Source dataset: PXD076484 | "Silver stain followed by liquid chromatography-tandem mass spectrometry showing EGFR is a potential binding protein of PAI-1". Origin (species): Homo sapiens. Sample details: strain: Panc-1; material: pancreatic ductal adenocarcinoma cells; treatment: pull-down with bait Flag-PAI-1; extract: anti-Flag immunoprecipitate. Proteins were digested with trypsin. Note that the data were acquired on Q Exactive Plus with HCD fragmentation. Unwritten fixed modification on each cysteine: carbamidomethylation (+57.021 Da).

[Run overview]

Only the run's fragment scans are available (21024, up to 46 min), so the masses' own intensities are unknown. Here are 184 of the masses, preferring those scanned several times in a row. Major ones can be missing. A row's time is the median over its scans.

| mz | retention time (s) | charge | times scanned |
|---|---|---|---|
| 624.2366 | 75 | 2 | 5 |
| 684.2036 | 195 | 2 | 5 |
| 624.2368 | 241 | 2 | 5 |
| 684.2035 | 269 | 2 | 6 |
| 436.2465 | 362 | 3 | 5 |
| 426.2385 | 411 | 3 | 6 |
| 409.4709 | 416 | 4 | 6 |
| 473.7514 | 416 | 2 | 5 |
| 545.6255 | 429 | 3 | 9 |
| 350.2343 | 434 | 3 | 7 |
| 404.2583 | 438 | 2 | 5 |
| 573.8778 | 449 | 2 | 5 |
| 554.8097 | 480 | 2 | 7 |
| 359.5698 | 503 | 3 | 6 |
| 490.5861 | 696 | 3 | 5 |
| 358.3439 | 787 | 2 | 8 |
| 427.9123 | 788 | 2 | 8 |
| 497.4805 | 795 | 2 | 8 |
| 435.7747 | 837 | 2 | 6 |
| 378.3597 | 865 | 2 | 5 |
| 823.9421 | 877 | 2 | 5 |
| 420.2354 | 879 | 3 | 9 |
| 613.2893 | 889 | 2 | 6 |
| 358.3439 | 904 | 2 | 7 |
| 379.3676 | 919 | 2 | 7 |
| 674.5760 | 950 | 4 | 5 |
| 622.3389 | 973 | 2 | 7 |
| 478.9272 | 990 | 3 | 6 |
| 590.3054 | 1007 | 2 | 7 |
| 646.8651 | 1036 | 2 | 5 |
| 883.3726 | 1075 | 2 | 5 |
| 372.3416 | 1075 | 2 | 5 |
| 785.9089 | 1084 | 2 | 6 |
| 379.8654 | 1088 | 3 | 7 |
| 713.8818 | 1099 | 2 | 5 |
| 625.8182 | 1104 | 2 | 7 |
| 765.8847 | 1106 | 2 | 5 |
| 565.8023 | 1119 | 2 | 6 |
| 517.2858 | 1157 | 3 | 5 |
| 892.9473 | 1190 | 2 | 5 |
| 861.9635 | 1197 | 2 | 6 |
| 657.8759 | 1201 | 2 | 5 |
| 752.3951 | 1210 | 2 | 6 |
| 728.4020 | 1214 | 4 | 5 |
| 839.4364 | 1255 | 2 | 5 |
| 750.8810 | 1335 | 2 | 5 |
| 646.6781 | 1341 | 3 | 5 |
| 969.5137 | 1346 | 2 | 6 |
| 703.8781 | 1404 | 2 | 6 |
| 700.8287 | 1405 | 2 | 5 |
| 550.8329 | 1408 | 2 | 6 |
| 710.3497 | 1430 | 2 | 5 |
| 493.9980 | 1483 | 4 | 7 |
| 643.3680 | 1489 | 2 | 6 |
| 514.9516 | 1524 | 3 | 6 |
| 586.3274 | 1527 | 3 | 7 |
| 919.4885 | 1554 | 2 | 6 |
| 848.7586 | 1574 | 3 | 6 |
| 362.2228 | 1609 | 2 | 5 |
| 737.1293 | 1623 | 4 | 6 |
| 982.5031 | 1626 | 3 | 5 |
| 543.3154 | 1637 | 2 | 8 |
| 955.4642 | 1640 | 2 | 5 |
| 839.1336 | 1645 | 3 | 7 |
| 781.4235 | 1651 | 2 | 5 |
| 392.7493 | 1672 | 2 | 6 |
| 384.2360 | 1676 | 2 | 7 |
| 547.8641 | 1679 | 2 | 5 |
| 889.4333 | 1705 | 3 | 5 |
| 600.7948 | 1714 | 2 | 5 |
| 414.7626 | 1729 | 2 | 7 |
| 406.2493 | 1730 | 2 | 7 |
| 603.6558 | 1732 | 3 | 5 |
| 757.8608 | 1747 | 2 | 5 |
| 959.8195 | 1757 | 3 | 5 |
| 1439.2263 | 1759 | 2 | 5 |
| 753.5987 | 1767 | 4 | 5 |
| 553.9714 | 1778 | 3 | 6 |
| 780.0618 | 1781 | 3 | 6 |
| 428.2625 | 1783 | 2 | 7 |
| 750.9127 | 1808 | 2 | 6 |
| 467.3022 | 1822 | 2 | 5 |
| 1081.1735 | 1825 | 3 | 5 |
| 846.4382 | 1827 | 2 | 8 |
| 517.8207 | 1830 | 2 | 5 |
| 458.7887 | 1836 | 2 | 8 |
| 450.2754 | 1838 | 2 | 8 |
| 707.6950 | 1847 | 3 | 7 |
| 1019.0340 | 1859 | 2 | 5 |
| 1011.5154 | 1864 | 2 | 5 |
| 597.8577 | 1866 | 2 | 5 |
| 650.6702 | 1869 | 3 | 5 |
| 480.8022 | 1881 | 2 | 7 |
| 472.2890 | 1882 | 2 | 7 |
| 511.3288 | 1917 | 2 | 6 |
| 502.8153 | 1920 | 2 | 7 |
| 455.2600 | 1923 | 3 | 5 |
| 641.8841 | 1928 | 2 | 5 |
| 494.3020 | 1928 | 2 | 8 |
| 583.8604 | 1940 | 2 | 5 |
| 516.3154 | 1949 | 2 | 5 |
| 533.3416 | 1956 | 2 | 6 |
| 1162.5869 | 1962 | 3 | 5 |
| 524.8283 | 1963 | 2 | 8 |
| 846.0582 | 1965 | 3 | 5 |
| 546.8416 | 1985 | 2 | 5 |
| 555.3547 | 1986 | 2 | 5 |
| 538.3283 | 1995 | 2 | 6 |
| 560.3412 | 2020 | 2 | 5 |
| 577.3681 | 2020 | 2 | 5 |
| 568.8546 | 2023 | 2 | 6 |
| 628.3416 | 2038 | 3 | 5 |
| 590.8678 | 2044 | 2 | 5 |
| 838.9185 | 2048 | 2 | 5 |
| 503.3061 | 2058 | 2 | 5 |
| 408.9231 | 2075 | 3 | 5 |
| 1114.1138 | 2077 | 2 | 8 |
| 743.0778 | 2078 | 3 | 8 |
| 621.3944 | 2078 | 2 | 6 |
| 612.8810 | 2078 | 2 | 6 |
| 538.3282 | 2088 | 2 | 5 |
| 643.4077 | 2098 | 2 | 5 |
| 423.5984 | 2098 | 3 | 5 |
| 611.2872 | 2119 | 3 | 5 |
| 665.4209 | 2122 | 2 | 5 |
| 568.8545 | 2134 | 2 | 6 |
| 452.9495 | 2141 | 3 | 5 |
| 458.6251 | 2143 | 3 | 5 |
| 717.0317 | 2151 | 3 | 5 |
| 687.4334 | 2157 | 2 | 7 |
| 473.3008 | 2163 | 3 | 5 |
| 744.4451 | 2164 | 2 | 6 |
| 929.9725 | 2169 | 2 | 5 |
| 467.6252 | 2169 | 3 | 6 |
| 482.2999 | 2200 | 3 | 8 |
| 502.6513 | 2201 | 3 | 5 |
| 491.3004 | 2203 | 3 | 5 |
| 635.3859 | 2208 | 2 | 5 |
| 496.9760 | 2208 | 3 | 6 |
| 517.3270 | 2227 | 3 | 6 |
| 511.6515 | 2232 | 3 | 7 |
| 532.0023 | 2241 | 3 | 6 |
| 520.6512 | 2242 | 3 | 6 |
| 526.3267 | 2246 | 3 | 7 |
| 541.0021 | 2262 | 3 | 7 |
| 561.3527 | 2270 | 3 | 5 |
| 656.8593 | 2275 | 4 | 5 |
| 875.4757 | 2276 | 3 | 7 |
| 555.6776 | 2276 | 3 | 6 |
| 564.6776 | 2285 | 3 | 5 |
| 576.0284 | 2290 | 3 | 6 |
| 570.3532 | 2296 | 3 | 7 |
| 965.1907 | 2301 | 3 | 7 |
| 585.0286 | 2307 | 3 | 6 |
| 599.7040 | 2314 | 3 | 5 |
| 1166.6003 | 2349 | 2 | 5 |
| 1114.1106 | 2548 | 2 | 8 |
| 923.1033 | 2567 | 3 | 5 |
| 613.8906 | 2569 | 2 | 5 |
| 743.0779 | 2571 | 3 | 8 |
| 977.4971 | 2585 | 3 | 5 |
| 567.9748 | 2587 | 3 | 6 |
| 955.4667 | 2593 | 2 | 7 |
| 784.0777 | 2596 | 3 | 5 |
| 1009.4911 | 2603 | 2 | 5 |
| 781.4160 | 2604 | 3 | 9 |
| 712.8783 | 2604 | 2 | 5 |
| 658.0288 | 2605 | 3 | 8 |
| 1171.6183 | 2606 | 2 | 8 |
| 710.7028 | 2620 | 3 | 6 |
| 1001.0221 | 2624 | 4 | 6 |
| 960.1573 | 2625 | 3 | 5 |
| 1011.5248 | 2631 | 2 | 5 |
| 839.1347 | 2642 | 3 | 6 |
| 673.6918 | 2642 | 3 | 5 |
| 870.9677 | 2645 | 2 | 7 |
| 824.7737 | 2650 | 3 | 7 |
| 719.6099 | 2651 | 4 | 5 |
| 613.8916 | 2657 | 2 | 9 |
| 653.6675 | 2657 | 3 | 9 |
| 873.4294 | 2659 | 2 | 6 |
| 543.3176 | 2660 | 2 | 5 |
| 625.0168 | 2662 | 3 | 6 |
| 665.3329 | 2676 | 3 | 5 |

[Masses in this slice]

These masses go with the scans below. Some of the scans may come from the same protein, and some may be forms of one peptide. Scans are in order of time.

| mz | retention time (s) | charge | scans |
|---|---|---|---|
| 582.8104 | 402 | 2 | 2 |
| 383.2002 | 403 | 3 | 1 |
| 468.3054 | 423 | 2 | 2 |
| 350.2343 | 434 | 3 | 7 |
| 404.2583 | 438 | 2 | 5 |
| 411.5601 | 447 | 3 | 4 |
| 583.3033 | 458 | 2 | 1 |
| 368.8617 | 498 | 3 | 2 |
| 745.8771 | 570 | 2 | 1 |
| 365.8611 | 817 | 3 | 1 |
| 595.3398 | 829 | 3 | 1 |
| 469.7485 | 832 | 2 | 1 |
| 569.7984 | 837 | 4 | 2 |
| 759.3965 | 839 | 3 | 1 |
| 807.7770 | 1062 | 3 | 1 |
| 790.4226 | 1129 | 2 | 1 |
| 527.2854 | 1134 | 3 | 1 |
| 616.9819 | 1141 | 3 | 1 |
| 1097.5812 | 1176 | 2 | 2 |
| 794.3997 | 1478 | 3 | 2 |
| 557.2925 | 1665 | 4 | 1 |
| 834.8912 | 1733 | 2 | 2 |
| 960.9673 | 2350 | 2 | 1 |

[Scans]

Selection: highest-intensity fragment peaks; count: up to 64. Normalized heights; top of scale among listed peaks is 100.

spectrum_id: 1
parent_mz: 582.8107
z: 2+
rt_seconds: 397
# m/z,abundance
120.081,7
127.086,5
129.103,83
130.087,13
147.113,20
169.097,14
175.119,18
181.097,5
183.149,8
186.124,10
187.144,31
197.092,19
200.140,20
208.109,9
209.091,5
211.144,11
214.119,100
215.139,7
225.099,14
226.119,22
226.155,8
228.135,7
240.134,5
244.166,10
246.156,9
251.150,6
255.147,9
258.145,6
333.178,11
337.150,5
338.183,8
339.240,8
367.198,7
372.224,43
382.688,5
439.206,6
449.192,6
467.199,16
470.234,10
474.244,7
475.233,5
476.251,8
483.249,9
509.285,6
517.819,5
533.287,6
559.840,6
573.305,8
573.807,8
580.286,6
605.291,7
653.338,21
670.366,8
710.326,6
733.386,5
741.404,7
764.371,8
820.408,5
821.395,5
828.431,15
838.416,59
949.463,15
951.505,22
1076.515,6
Candidates:
1. VNIGQGSHPQK | confident, 99%
Source protein: Filamin-B (FLNB, O75369)
Marked peaks: b2 at 214.12, y1-H2O at 129.10, y8 at 838.42, y3 at 372.22, internal PQ at 226.12, y9 at 951.51, y6 at 653.34, internal NI-CO at 200.14, y1 at 147.11, b2-NH3 at 197.09, internal SH at 225.10, y1-NH3 at 130.09, a2 at 186.12, p-H2O++ at 573.81, y9++ at 476.25, y7-NH3 at 764.37, internal NI at 228.14, b4-NH3 at 367.20, y2-NH3 at 258.15, y4 at 509.29, y7-NH3++ at 382.69, y8-NH3 at 821.40, y8-H2O at 820.41

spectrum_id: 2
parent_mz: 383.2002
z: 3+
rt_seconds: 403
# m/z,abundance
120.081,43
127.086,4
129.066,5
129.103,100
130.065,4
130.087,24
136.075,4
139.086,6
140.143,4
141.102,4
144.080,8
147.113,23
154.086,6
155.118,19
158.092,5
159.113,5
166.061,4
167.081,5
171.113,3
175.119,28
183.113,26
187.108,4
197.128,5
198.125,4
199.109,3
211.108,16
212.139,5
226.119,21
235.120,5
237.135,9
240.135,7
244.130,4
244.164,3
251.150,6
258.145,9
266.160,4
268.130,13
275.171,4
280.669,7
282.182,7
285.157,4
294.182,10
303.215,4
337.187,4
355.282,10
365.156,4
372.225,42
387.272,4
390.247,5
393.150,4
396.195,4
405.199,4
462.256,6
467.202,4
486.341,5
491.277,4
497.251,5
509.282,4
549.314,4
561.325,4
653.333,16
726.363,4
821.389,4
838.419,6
Relative to scan 1, the neutral mass is about 17.03 Da lighter. Shared peaks include that scan's y1, y3, y4, y6 and y8.
Candidates:
1. VN(-nh3)IGQGSHPQK | likely, 65%
2. VNIGQ(-nh3)GSHPQK | unlikely, 5%
Source protein: Filamin-B (FLNB, O75369), if the peptide is right
Marked peaks under the best match: y1-H2O at 129.10, y3 at 372.23, y1-NH3 at 130.09, y1 at 147.11, y6 at 653.33, internal N(-nh3)IG at 268.13, y2-NH3 at 258.15, a3 at 282.18, y8 at 838.42, y2 at 275.17, y4-H2O at 491.28, y8-NH3 at 821.39, y4 at 509.28

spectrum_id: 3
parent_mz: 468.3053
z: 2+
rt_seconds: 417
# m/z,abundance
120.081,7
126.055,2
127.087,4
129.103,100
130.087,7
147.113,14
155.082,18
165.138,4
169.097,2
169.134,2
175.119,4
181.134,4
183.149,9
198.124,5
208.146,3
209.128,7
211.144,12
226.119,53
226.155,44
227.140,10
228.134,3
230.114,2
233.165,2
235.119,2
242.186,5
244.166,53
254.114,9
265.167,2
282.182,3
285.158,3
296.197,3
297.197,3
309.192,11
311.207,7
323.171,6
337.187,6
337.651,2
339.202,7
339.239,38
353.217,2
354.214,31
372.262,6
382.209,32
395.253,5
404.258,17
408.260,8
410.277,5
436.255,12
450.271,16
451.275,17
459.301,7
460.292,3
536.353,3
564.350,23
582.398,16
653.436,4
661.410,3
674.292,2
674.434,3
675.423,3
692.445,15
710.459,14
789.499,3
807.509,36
Candidates:
1. KPGAPLKPK | confident, 99%
Source protein: Filamin-B (FLNB, O75369)
Marked peaks: y1-H2O at 129.10, internal PGA at 226.12, y2 at 244.17, b2 at 226.16, internal PLK at 339.24, y8 at 807.51, b4 at 354.21, b6 at 564.35, internal PG at 155.08, y8++ at 404.26, y5 at 582.40, b7 at 692.45, y7 at 710.46, y1 at 147.11, internal PL at 211.14, internal PGAPL at 436.26, y2-NH3 at 227.14, internal PL-CO at 183.15, b2-NH3 at 209.13, internal GAPL at 339.20, p-H2O++ at 459.30, y1-NH3 at 130.09, y3 at 372.26, internal PGAP at 323.17, b4-NH3 at 337.19, internal LK at 242.19, b8++ at 395.25, internal APLK at 410.28, internal PG-CO at 127.09, y6 at 653.44, b7-H2O at 674.43, b2-H2O at 208.15, b8 at 789.50, internal APL at 282.18, a6 at 536.35, b7-NH3 at 675.42, b3-H2O at 265.17, b4-NH3++ at 169.10

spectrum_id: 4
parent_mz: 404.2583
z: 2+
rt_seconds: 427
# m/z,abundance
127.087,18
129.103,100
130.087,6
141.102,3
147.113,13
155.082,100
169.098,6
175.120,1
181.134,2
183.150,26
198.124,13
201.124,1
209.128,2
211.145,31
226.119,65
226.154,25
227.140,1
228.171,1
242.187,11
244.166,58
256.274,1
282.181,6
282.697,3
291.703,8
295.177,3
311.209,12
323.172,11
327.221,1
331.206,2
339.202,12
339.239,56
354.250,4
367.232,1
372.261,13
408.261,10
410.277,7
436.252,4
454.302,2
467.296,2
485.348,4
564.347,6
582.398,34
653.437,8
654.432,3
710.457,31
Relative to scan 3, the neutral mass is about 128.09 Da lighter. The peaks in common include scan 3's y1, y2, y3, y5, y6 and y7. Shifted by that mass, divided by the ion's charge: that scan's b4 to 226.12 (b3 here), b6 to 436.25 (b5 here), b7 to 564.35 (b6 here), b8++ to 331.21 (b7++ here).
Candidates:
1. PGAPLKPK | confident, 99%
Source protein: Filamin-B (FLNB, O75369)
Marked peaks: y1-H2O at 129.10, b2 at 155.08, b3 at 226.12, y2 at 244.17, internal PLK at 339.24, y5 at 582.40, internal PL at 211.15, y7 at 710.46, internal PL-CO at 183.15, y2-H2O at 226.15, a2 at 127.09, y1 at 147.11, a3 at 198.12, y3 at 372.26, internal GAPL at 339.20, b4 at 323.17, internal LK at 242.19, a5 at 408.26, y5++ at 291.70, y6 at 653.44, internal APLK at 410.28, internal AP at 169.10, b6 at 564.35, internal APL at 282.18, y1-NH3 at 130.09, y3-H2O at 354.25, y4 at 485.35, b5 at 436.25, a4 at 295.18, internal AP-CO at 141.10, b7++ at 331.21, y6++ at 327.22, y2-NH3 at 227.14

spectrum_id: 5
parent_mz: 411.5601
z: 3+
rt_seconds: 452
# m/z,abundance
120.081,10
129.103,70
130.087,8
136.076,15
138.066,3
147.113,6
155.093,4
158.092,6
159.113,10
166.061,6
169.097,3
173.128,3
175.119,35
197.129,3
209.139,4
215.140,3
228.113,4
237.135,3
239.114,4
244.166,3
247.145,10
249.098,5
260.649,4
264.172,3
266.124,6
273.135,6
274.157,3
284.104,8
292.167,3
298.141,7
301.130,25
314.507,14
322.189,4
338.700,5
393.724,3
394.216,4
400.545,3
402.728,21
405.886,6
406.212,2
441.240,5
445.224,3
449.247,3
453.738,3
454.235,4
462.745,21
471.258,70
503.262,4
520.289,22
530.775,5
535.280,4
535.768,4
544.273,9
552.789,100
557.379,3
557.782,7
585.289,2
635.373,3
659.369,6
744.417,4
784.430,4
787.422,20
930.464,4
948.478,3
Candidates:
1. KYHQRPTFR | confident, 99%
Source protein: Filamin-B (FLNB, O75369)
Marked peaks: y8++ at 552.79, y7++ at 471.26, y1 at 175.12, internal YH at 301.13, y4 at 520.29, y6++ at 402.73, y7-NH3++ at 462.75, y6-NH3 at 787.42, immonium Y at 136.08, y7+++ at 314.51, immonium F at 120.08, y8-NH3++ at 544.27, y5-NH3 at 659.37, y1-NH3 at 158.09, internal YH-CO at 273.14, internal HQ at 266.12, p-NH3+++ at 405.89, y5++ at 338.70, y6-NH3++ at 394.22, y4++ at 260.65, y4-NH3 at 503.26, y2 at 322.19, y6-H2O++ at 393.72, b2-H2O at 274.16, a2 at 264.17, b2 at 292.17, internal YHQR at 585.29, y3-NH3 at 406.21

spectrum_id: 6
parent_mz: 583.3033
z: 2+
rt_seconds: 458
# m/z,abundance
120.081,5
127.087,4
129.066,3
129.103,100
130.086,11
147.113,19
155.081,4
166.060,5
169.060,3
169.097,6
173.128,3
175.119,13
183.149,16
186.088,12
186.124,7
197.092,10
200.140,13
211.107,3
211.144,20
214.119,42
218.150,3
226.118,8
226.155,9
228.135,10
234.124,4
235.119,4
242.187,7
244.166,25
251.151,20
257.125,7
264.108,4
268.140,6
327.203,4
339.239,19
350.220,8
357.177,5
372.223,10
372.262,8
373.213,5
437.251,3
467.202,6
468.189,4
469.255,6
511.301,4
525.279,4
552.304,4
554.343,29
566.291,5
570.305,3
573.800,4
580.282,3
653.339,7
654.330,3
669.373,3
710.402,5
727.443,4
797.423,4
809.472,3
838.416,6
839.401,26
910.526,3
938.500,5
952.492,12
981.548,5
Relative to scan 1, the neutral mass is about 0.99 Da heavier. Shared peaks include that scan's b2, y1, y3 and y6. Moved by the same mass: that scan's y8 to 839.40, y9 to 952.49.
Candidates:
1. VNIGQ(deam)GSHPQK | probable, 90%
Source protein: Filamin-B (FLNB, O75369)
Marked peaks: y1-H2O at 129.10, b2 at 214.12, y8 at 839.40, y1 at 147.11, y9 at 952.49, y1-NH3 at 130.09, y3 at 372.22, b2-NH3 at 197.09, y6 at 653.34, a2 at 186.12, internal IGQ(deam)G at 357.18, b3 at 327.20

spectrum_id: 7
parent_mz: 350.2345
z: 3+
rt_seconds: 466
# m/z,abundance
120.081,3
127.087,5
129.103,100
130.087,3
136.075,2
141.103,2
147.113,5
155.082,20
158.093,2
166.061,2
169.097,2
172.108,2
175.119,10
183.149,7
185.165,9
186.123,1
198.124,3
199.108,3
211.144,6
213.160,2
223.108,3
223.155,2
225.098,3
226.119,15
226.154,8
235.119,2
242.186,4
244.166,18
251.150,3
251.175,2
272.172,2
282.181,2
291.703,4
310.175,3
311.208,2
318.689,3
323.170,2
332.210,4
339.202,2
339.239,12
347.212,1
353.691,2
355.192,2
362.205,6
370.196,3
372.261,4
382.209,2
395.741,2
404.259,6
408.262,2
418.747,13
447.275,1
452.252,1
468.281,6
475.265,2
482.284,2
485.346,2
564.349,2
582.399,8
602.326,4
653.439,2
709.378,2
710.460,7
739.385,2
Relative to scan 3, this peptide measures about 113.09 Da heavier. Recurring here: scan 3's y1, y2, y3, y5, y6, y7 and y8++. Shifted by that mass: that scan's b2 to 339.24 (b3 here).
Candidates:
1. LKPGAPLKPK | confident, 99%
Source protein: Filamin-B (FLNB, O75369)
Marked peaks: y1-H2O at 129.10, y2 at 244.17, internal PGA at 226.12, b3 at 339.24, y5 at 582.40, y2-H2O at 226.15, y7 at 710.46, y8++ at 404.26, y1 at 147.11, y5++ at 291.70, b2 at 242.19, y3 at 372.26, y1-NH3 at 130.09, internal PGAP at 323.17, internal GAPL at 339.20, y6 at 653.44, y4 at 485.35, b6 at 564.35, internal APL at 282.18

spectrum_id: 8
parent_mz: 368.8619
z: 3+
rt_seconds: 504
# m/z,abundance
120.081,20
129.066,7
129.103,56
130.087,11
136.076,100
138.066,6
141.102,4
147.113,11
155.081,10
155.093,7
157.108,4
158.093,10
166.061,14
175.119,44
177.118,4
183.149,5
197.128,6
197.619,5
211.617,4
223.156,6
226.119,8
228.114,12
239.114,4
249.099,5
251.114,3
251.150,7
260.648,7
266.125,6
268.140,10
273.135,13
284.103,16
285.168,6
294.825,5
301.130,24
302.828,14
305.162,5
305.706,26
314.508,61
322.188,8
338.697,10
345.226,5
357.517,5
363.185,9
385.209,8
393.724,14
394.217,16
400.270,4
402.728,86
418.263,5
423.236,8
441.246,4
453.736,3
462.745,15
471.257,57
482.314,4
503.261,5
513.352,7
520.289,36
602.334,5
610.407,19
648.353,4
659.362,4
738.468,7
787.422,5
Against scan 5, the neutral mass is about 128.09 Da lighter. Shared peaks include that scan's y1, y2, y4, y4++, y5++, y6++, y7++ and y7+++.
Candidates:
1. YHQRPTFR | confident, 99%
Source protein: Filamin-B (FLNB, O75369)
Marked peaks: immonium Y at 136.08, y6++ at 402.73, y7+++ at 314.51, y7++ at 471.26, y1 at 175.12, y4 at 520.29, b2 at 301.13, immonium F at 120.08, y6-NH3++ at 394.22, y7-NH3++ at 462.75, y6-H2O++ at 393.72, a2 at 273.14, y5++ at 338.70, y1-NH3 at 158.09, p-NH3+++ at 363.19, y2 at 322.19, y3 at 423.24, y4++ at 260.65, internal HQ at 266.13, internal QR at 285.17, y2-NH3 at 305.16, y4-NH3 at 503.26, y6-NH3 at 787.42, y5-NH3 at 659.36, y1-H2O at 157.11

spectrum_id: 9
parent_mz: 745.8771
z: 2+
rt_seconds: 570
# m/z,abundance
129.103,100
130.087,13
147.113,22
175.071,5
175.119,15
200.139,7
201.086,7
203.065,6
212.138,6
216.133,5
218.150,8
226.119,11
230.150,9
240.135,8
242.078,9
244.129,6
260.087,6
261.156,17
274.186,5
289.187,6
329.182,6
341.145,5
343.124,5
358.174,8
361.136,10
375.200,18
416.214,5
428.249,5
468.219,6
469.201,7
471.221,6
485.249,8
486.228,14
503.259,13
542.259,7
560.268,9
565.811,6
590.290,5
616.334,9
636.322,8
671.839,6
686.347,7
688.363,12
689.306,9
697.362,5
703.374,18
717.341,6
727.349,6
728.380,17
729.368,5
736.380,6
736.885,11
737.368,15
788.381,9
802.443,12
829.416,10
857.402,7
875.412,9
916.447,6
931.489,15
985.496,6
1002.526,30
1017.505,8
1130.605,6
Candidates:
1. DSGTKAEVSIQNNK | confident, 99%
Source protein: Filamin-B (FLNB, O75369)
Marked peaks: y1-H2O at 129.10, y9 at 1002.53, y1 at 147.11, y3 at 375.20, y6 at 703.37, y2 at 261.16, y8 at 931.49, p-NH3++ at 737.37, y4-NH3 at 486.23, y4 at 503.26, y1-NH3 at 130.09, y13++ at 688.36, y7 at 802.44, b4 at 361.14, b6 at 560.27, internal TK at 230.15, b7 at 689.31, b3-H2O at 242.08, y5 at 616.33, b8 at 788.38, b9 at 875.41, y4-H2O at 485.25, y3-NH3 at 358.17, b6-H2O at 542.26, b9-H2O at 857.40, internal KA at 200.14, internal AE at 201.09, y6-NH3 at 686.35, y10 at 1130.61, b5-H2O at 471.22, b2 at 203.07, y10++ at 565.81, y9-NH3 at 985.50, internal TK-H2O at 212.14, b3 at 260.09, y2-NH3 at 244.13, internal KAE at 329.18, internal KAEV at 428.25, a2 at 175.07, b4-H2O at 343.12

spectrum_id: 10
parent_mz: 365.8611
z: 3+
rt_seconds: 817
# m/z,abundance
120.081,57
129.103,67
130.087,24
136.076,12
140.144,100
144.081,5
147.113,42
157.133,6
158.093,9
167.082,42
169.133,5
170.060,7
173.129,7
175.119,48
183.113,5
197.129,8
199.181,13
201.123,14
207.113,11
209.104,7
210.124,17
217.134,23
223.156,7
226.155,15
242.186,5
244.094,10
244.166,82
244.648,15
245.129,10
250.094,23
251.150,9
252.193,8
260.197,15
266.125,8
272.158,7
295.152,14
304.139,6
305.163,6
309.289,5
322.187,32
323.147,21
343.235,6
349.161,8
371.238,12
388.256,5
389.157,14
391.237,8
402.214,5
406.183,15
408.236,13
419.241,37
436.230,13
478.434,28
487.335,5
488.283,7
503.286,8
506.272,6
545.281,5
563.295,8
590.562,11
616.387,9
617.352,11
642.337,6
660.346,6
Candidates:
1. GGAHIPGSPFR | confident, 99%
Source protein: Filamin-B (FLNB, O75369)
Marked peaks: immonium F at 120.08, y1 at 175.12, y3 at 419.24, y2 at 322.19, b4 at 323.15, y3++ at 210.12, a4 at 295.15, b5 at 436.23, a5 at 408.24, y4-NH3++ at 245.13, a3 at 158.09, y5 at 563.30, internal GAH at 266.13, y2-NH3 at 305.16, y6-H2O at 642.34, y6 at 660.35, y4 at 506.27, y5-H2O at 545.28, y3-NH3 at 402.21

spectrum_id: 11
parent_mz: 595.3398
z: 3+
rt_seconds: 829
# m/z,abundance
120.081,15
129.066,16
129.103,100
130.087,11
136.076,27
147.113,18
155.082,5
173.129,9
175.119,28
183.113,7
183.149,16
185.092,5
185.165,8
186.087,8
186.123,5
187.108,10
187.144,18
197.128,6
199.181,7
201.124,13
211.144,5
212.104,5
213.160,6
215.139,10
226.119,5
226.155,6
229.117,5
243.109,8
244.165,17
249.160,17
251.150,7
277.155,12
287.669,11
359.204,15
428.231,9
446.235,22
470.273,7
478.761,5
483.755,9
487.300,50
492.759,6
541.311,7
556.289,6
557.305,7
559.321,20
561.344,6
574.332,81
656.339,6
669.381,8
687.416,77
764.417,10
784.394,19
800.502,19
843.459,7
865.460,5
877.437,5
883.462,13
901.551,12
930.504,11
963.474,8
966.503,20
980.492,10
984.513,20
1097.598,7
Candidates:
1. GAGGQGKLDVTILSPSRK | confident, 99%
Source protein: Filamin-B (FLNB, O75369)
Marked peaks: y1-H2O at 129.10, y5 at 574.33, y6 at 687.42, y4 at 487.30, b11 at 984.51, b11-H2O at 966.50, b9 at 784.39, y7 at 800.50, y1 at 147.11, internal TI-CO at 187.14, b2 at 129.07, internal VT at 201.12, b10 at 883.46, y8 at 901.55, y1-NH3 at 130.09, y5++ at 287.67, internal TI at 215.14, internal VT-CO at 173.13, b11-H2O++ at 483.76, b4 at 243.11, b3 at 186.09, y5-NH3 at 557.31, internal VT-H2O at 183.11, y4-NH3 at 470.27, b12 at 1097.60, internal TI-H2O at 197.13, b11++ at 492.76, b7 at 556.29, internal SP at 185.09, internal GK at 186.12, internal LD at 229.12, b10-H2O at 865.46

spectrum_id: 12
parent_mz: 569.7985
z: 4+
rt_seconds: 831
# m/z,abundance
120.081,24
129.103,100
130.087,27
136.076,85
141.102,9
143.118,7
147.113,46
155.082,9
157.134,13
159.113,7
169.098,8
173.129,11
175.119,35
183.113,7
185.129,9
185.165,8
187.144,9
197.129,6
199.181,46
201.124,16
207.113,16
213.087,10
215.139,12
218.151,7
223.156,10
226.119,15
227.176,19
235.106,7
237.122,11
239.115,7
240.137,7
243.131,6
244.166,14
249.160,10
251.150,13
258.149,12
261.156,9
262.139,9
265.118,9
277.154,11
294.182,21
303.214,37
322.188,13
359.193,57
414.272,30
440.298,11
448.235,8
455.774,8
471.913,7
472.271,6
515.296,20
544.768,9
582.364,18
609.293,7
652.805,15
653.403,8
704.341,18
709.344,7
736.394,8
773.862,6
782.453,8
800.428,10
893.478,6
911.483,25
Candidates:
1. RAIVHDNKDGTYAVTYIPDK | probable, 90%
Source protein: Filamin-B (FLNB, O75369)
Marked peaks: y1-H2O at 129.10, immonium Y at 136.08, y3 at 359.19, y1 at 147.11, y1-NH3 at 130.09, b4 at 440.30, y2 at 262.14, y6 at 736.39, y4 at 472.27

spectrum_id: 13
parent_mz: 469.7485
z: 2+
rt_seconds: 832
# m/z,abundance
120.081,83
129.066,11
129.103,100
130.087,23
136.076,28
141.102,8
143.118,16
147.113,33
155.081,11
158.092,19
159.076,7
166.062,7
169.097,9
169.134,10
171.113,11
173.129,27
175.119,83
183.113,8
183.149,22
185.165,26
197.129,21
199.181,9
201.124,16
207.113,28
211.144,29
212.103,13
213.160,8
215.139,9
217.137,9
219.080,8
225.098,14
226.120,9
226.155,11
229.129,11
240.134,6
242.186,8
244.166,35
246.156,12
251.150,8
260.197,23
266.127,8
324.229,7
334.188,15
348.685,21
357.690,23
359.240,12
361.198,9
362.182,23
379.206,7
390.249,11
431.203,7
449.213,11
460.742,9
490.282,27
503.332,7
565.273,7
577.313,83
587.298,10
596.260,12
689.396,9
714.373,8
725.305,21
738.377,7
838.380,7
Candidates:
1. (pyro)-QIHSMIAR | confident, 99%
Source protein: Semaphorin-3C (SEMA3C, Q99985)
Marked peaks: y1 at 175.12, y5 at 577.31, b2-H2O at 207.11, y4 at 490.28, b3 at 362.18, y6++ at 357.69, a2 at 197.13, y6-H2O++ at 348.69, y1-NH3 at 158.09, a3 at 334.19, y3 at 359.24, y2 at 246.16, b4 at 449.21, y2-NH3 at 229.13, p-H2O++ at 460.74, y6 at 714.37, b4-H2O at 431.20

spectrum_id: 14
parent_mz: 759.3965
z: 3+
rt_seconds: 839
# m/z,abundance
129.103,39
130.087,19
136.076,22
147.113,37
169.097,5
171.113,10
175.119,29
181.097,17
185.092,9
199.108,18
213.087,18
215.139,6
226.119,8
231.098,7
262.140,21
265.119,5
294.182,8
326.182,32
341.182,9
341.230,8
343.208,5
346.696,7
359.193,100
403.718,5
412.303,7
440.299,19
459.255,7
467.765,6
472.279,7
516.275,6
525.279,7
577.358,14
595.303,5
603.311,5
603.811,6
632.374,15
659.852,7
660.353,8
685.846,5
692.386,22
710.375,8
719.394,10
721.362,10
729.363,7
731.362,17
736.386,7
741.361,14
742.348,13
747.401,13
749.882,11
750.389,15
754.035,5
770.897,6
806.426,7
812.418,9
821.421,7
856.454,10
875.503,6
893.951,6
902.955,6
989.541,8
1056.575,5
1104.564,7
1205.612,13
The same neutral mass as scan 12, in a different charge state and at about the same time. Recurring here: that scan's b4, y1, y2, y3, y4 and y6.
Candidates:
1. RAIVHDNKDGTYAVTYIPDK | confident, 99%
Source protein: Filamin-B (FLNB, O75369)
Marked peaks: y3 at 359.19, y1-H2O at 129.10, y1 at 147.11, b6 at 692.39, immonium Y at 136.08, y2 at 262.14, b4 at 440.30, y1-NH3 at 130.09, internal PD at 213.09, b5 at 577.36, internal AV at 171.11, b13++ at 721.36, y3-H2O at 341.18, internal PD-CO at 185.09, b15-H2O++ at 812.42, b3 at 341.23, y4 at 472.28, y6 at 736.39, b7 at 806.43, a4 at 412.30, b8-NH3++ at 459.26, b15++ at 821.42, b6++ at 346.70, b9++ at 525.28, b9-H2O++ at 516.28, b8++ at 467.77, b14++ at 770.90, b16++ at 902.96, b16-H2O++ at 893.95, b12++ at 685.85, b7++ at 403.72, b11-H2O++ at 595.30, internal TY at 265.12

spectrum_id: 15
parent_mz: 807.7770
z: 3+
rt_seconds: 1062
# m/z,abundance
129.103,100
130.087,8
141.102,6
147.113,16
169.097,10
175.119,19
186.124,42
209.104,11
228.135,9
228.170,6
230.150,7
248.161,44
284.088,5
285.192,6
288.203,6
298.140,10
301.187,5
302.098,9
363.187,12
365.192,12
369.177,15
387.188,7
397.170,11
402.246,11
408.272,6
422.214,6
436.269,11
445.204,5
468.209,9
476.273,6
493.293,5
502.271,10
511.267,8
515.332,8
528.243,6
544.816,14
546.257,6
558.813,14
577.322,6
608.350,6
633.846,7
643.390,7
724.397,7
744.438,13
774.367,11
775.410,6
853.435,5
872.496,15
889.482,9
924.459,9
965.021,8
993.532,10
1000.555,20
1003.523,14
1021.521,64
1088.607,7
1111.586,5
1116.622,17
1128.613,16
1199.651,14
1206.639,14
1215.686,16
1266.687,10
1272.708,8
Candidates:
1. VKAHGPGLEGGLVGKPAEFTIDTK | confident, 99%
Source protein: Filamin-B (FLNB, O75369)
Marked peaks: y1-H2O at 129.10, y9 at 1021.52, y2 at 248.16, internal GK at 186.12, b12 at 1116.62, b13 at 1215.69, y1 at 147.11, y11 at 1206.64, b11 at 1003.52, b12++ at 558.81, y3 at 363.19, b4 at 436.27, internal AH at 209.10, b11++ at 502.27, internal PA at 169.10, y20++ at 993.53, internal PAE at 298.14, b9 at 889.48, y8 at 924.46, internal GGL at 228.14, y19++ at 965.02, y9++ at 511.27, y1-NH3 at 130.09, b14 at 1272.71, y6 at 724.40, y2-H2O at 230.15, a4 at 408.27, y4 at 476.27, y5 at 577.32, b13++ at 608.35, b2 at 228.17, internal VGK at 285.19, b3-H2O++ at 141.10, internal PAEFT at 546.26, y7 at 853.44, b5 at 493.29
Looks chimeric with: EDGLAQQQTQLNLR, 2+, precursor 807.42. Ions: y1 at 175.12, y2 at 288.20, b3 at 302.10, y3 at 402.25, y4 at 515.33, y5 at 643.39, y6 at 744.44, y7 at 872.50, y8 at 1000.56, y9 at 1128.61, y10 at 1199.65

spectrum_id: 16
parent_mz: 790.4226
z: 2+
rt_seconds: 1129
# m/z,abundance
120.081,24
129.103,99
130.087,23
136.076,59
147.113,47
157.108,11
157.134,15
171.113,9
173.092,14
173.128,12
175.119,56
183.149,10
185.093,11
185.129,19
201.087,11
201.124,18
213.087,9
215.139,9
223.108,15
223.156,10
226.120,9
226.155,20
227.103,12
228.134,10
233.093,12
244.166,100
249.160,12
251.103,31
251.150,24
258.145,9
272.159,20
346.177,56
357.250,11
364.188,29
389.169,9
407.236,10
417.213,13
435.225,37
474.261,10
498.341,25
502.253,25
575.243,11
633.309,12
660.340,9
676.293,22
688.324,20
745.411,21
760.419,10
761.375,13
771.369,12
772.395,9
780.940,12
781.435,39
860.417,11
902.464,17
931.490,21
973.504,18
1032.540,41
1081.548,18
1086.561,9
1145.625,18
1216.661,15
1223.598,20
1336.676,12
Candidates:
1. YSIAITWGGHHIPK | confident, 99%
Source protein: Filamin-B (FLNB, O75369)
Marked peaks: y2 at 244.17, y1-H2O at 129.10, immonium Y at 136.08, b3-H2O at 346.18, y1 at 147.11, y9 at 1032.54, b4 at 435.23, b2 at 251.10, b3 at 364.19, internal HI at 251.15, y1-NH3 at 130.09, y7 at 745.41, y8 at 931.49, internal SIA at 272.16, b11 at 1223.60, y2-H2O at 226.16, internal IA at 185.13, y10 at 1145.63, internal SI at 201.12, y11 at 1216.66, a2 at 223.11, internal IA-CO at 157.13, b4-H2O at 417.21, b2-H2O at 233.09, internal SI-CO at 173.13, b12 at 1336.68, y3 at 357.25, internal HI-CO at 223.16, internal GGHH at 389.17, internal IT at 215.14

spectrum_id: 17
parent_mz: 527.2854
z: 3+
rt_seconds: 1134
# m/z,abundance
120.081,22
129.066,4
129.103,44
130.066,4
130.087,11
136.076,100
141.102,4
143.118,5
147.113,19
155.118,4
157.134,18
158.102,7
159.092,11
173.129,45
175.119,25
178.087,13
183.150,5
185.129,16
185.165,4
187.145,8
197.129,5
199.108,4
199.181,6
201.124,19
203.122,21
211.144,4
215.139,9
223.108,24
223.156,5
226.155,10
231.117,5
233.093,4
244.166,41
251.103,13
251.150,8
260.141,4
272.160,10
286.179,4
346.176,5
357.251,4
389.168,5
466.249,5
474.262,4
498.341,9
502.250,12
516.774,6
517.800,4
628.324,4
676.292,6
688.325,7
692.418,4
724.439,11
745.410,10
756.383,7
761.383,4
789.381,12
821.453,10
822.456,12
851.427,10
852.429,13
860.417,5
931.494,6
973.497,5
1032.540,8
The same neutral mass as scan 16, in a different charge state and at about the same time. The peaks in common include scan 16's b2, y1, y2, y3, y7, y8 and y9.
Candidates:
1. YSIAITWGGHHIPK | confident, 99%
Source protein: Filamin-B (FLNB, O75369)
Marked peaks: immonium Y at 136.08, y1-H2O at 129.10, y2 at 244.17, a2 at 223.11, y1 at 147.11, b2 at 251.10, immonium W at 159.09, y1-NH3 at 130.09, internal SIA at 272.16, y2-H2O at 226.16, y7 at 745.41, y9 at 1032.54, y8 at 931.49, y9++ at 516.77, b3-H2O at 346.18, y8++ at 466.25, internal GGHH at 389.17, y3 at 357.25, b2-H2O at 233.09, internal AIT at 286.18

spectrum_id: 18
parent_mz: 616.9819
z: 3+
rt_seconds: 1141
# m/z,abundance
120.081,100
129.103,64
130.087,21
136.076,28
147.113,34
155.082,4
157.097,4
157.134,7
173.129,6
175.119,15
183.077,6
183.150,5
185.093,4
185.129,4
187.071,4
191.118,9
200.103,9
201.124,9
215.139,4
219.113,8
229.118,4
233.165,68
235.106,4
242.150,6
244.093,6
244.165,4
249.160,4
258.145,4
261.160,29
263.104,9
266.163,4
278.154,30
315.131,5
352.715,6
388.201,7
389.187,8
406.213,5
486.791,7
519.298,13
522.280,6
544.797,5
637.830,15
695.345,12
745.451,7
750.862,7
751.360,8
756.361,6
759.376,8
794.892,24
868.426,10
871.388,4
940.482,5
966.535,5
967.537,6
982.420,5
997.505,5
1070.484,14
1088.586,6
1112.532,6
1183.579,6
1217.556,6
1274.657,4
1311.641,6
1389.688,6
Candidates:
1. IFAQDGEGQRIDIQMK | confident, 99%
Source protein: Filamin-B (FLNB, O75369)
Marked peaks: immonium F at 120.08, a2 at 233.17, y1-H2O at 129.10, y1 at 147.11, y2 at 278.15, b2 at 261.16, y14++ at 794.89, y1-NH3 at 130.09, y11++ at 637.83, y4 at 519.30, y12++ at 695.35, y15++ at 868.43, internal FA-CO at 191.12, internal AQ at 200.10, internal ID-CO at 201.12, y13-NH3++ M+1 at 751.36, y3-NH3 at 389.19, internal FA at 219.11, y13++ at 759.38, y3-H2O at 388.20, y13-NH3++ at 750.86, y9 at 1088.59, internal IQ at 242.15, y12 at 1389.69, internal QD at 244.09, y3 at 406.21, y9++ at 544.80, internal AQD at 315.13, internal ID at 229.12, internal GE at 187.07, y11 at 1274.66

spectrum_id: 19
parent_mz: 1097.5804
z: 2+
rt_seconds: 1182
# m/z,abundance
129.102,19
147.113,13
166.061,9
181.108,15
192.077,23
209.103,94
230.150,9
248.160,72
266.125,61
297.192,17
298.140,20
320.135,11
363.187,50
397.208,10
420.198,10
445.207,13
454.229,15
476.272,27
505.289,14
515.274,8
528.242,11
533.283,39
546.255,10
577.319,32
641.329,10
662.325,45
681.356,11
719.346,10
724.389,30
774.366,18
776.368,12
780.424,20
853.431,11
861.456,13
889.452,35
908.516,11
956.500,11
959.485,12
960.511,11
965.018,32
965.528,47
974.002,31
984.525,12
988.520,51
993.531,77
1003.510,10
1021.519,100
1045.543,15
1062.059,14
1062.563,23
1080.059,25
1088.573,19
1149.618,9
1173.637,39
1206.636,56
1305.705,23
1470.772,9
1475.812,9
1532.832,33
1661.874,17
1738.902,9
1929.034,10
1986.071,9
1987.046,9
Relative to scan 15, the neutral mass is about 227.16 Da lighter. Shared peaks include scan 15's y4, y5, y6, y7, y9, y11, y19++ and y20++. Moved by the same mass: that scan's b4 to 209.10 (b2 here), b5 to 266.13 (b3 here), b9 to 662.33 (b7 here), b11 to 776.37 (b9 here), b12 to 889.45 (b10 here).
Candidates:
1. AHGPGLEGGLVGKPAEFTIDTK | confident, 99%
Source protein: Filamin-B (FLNB, O75369)
Marked peaks: y9 at 1021.52, b2 at 209.10, y20++ at 993.53, y2 at 248.16, b3 at 266.13, y11 at 1206.64, b11 at 988.52, y3 at 363.19, y19++ M+1 at 965.53, b7 at 662.33, b6 at 533.28, b13 at 1173.64, b10 at 889.45, y15 at 1532.83, y5 at 577.32, y19++ at 965.02, b20++ at 974.00, y6 at 724.39, y4 at 476.27, y12 at 1305.71, y21++ M+1 at 1062.56, internal PAE at 298.14, y1-H2O at 129.10, p-H2O++ at 1088.57, y16 at 1661.87, internal KPA at 297.19, internal PGLEG at 454.23, a2 at 181.11, b12 at 1045.54, a6 at 505.29, y21++ at 1062.06, y1 at 147.11, internal PAEF at 445.21, a10 at 861.46, b9 at 776.37, y20-H2O++ at 984.53, y7 at 853.43, y19-NH3++ at 956.50, y9-H2O at 1003.51, b8 at 719.35, b5 at 420.20, internal PGLE at 397.21, internal PAEFT at 546.26, y19 at 1929.03, y10 at 1149.62, y14 at 1475.81, y2-H2O at 230.15, y20 at 1986.07, b16 at 1470.77, b6-H2O at 515.27

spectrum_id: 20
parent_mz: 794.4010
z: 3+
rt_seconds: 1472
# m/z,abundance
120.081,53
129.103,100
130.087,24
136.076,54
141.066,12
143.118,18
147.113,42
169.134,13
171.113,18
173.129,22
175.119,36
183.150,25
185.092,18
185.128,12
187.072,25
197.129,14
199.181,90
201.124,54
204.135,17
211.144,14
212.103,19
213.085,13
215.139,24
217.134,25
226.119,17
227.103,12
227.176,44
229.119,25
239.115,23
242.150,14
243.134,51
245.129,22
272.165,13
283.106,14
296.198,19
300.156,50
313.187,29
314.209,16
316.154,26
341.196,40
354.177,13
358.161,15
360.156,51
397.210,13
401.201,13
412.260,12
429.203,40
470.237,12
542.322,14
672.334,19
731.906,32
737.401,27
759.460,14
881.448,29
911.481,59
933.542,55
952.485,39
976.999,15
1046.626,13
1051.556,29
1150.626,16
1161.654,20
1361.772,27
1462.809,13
Candidates:
1. ADIEMPFDPSKVVASGPGLEHGK | confident, 99%
Source protein: Filamin-B (FLNB, O75369)
Marked peaks: y1-H2O at 129.10, y18++ at 911.48, immonium F at 120.08, internal PFD at 360.16, b3 at 300.16, y1 at 147.11, b4 at 429.20, y3 at 341.20, y10 at 952.49, y15++ at 731.91, internal PSK at 313.19, y9 at 881.45, y11 at 1051.56, y7 at 737.40, b2 at 187.07, y1-NH3 at 130.09, internal PFDPSK at 672.33, internal GPG at 212.10, y2 at 204.14, y12 at 1150.63, internal DIE at 358.16, y19++ at 977.00, a4 at 401.20, a3 at 272.17, y15 at 1462.81, internal PGLE at 397.21, internal PSKV at 412.26, y4 at 470.24

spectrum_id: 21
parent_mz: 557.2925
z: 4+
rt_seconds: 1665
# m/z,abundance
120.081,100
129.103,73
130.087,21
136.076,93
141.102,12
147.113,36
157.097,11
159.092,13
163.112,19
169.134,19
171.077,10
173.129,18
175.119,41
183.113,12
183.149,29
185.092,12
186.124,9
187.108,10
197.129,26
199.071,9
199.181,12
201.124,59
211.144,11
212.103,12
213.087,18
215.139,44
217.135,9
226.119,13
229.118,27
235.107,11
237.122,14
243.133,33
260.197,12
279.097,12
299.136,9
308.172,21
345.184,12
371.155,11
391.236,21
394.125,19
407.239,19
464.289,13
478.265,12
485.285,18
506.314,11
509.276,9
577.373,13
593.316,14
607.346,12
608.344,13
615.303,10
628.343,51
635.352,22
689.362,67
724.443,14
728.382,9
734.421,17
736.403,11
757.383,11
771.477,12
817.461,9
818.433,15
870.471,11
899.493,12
Candidates:
1. GLHVVEVTYDDVPIPNSPFK | confident, 99%
Source protein: Filamin-B (FLNB, O75369)
Marked peaks: immonium F at 120.08, immonium Y at 136.08, y1-H2O at 129.10, y6 at 689.36, y1 at 147.11, b6 at 635.35, y3 at 391.24, b3 at 308.17, y1-NH3 at 130.09, b4 at 407.24, internal YDD at 394.13, b7 at 734.42, y6++ at 345.18, y4 at 478.27, y8 at 899.49, b5 at 506.31, internal PNS at 299.14, internal PIPNS at 509.28, b8-H2O at 817.46

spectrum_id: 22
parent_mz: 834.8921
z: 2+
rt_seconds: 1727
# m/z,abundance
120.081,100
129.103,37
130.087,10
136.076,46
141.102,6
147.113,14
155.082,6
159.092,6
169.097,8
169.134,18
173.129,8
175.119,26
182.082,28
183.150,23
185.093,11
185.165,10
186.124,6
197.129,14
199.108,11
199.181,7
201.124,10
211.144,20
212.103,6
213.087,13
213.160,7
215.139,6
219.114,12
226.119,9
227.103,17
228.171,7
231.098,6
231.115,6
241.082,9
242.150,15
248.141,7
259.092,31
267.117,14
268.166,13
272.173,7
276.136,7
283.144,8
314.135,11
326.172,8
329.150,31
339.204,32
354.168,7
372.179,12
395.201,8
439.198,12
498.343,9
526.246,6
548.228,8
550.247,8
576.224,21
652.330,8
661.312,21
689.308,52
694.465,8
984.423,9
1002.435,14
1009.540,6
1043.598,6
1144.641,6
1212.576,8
Candidates:
1. YMGSHIPESPLQFY | confident, 99%
Source protein: Filamin-B (FLNB, O75369)
Marked peaks: immonium F at 120.08, b6 at 689.31, immonium Y at 136.08, internal PLQ at 339.20, y2 at 329.15, y1 at 182.08, a6 at 661.31, b5 at 576.22, b9 at 1002.44, a2 at 267.12, y3-H2O at 439.20, internal PES at 314.14, b9-H2O at 984.42, b10++ at 550.25, b11 at 1212.58, internal GSHI at 395.20, a5 at 548.23, internal PESPLQ at 652.33

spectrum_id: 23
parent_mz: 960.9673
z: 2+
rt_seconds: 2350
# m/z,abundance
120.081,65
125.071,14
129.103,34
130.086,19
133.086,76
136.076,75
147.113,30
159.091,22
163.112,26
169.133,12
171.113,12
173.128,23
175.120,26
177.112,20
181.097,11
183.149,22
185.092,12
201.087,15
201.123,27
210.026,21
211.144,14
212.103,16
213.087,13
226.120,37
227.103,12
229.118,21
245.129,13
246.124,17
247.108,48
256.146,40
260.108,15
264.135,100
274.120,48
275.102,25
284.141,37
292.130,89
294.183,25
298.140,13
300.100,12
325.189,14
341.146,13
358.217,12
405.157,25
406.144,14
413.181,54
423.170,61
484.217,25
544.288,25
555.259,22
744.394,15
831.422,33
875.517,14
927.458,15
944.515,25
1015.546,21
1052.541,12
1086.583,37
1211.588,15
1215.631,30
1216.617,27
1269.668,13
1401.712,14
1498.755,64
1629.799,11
Candidates:
1. QYMPWEAALSSLSYFK | confident, 99%
Source protein: Aminopeptidase N (ANPEP, P15144)
Marked peaks: a2 at 264.14, b2 at 292.13, immonium Y at 136.08, immonium F at 120.08, y13 at 1498.76, b3 at 423.17, internal PWE at 413.18, b2-H2O at 274.12, internal PW-CO at 256.15, internal PW at 284.14, y10 at 1086.58, y1-H2O at 129.10, y7 at 831.42, y1 at 147.11, y11 at 1215.63, internal LS at 201.12, y8 at 944.52, b2-NH3 at 275.10, b3-H2O at 405.16, y2 at 294.18, internal PWEA at 484.22, internal LS-CO at 173.13, immonium W at 159.09, internal PWEAA at 555.26, y9 at 1015.55, y1-NH3 at 130.09, y6 at 744.39, internal EA at 201.09, y12 at 1401.71, b3-NH3 at 406.14, y14 at 1629.80

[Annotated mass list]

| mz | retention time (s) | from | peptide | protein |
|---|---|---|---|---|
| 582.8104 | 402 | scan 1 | VNIGQGSHPQK | FLNB |
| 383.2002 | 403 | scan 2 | VN(-nh3)IGQGSHPQK (uncertain) | FLNB, if the peptide is right |
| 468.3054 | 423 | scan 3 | KPGAPLKPK | FLNB |
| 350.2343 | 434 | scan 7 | LKPGAPLKPK | FLNB |
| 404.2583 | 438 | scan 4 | PGAPLKPK | FLNB |
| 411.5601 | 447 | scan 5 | KYHQRPTFR | FLNB |
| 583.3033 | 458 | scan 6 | VNIGQ(deam)GSHPQK | FLNB |
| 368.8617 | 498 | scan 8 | YHQRPTFR | FLNB |
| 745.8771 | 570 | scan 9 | DSGTKAEVSIQNNK | FLNB |
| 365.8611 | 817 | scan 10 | GGAHIPGSPFR | FLNB |
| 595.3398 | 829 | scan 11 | GAGGQGKLDVTILSPSRK | FLNB |
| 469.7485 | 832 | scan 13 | (pyro)-QIHSMIAR | SEMA3C |
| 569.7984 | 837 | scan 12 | RAIVHDNKDGTYAVTYIPDK | FLNB |
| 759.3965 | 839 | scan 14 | RAIVHDNKDGTYAVTYIPDK | FLNB |
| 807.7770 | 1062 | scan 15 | VKAHGPGLEGGLVGKPAEFTIDTK | FLNB |
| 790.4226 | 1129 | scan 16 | YSIAITWGGHHIPK | FLNB |
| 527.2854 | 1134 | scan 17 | YSIAITWGGHHIPK | FLNB |
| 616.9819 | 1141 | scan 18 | IFAQDGEGQRIDIQMK | FLNB |
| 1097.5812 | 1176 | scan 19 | AHGPGLEGGLVGKPAEFTIDTK | FLNB |
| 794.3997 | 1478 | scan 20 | ADIEMPFDPSKVVASGPGLEHGK | FLNB |
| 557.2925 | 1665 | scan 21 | GLHVVEVTYDDVPIPNSPFK | FLNB |
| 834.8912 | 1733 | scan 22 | YMGSHIPESPLQFY | FLNB |
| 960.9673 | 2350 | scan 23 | QYMPWEAALSSLSYFK | ANPEP |

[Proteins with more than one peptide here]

- Scans 1, 3, 4, 5, 6, 7, 8, 9, 10, 11, 12, 14, 15, 16, 17, 18, 19, 20, 21 and 22: 17 peptides of Filamin-B (FLNB, O75369). These scans cover residues 65-73, 242-251, 523-536, 682-697, 734-744, 970-987, 1043-1066, 1125-1147, 1173-1186, 1300-1319, 1402-1412, 1565-1584 and 1802-1815 of its 2602 residues. Scan 2 may belong here too.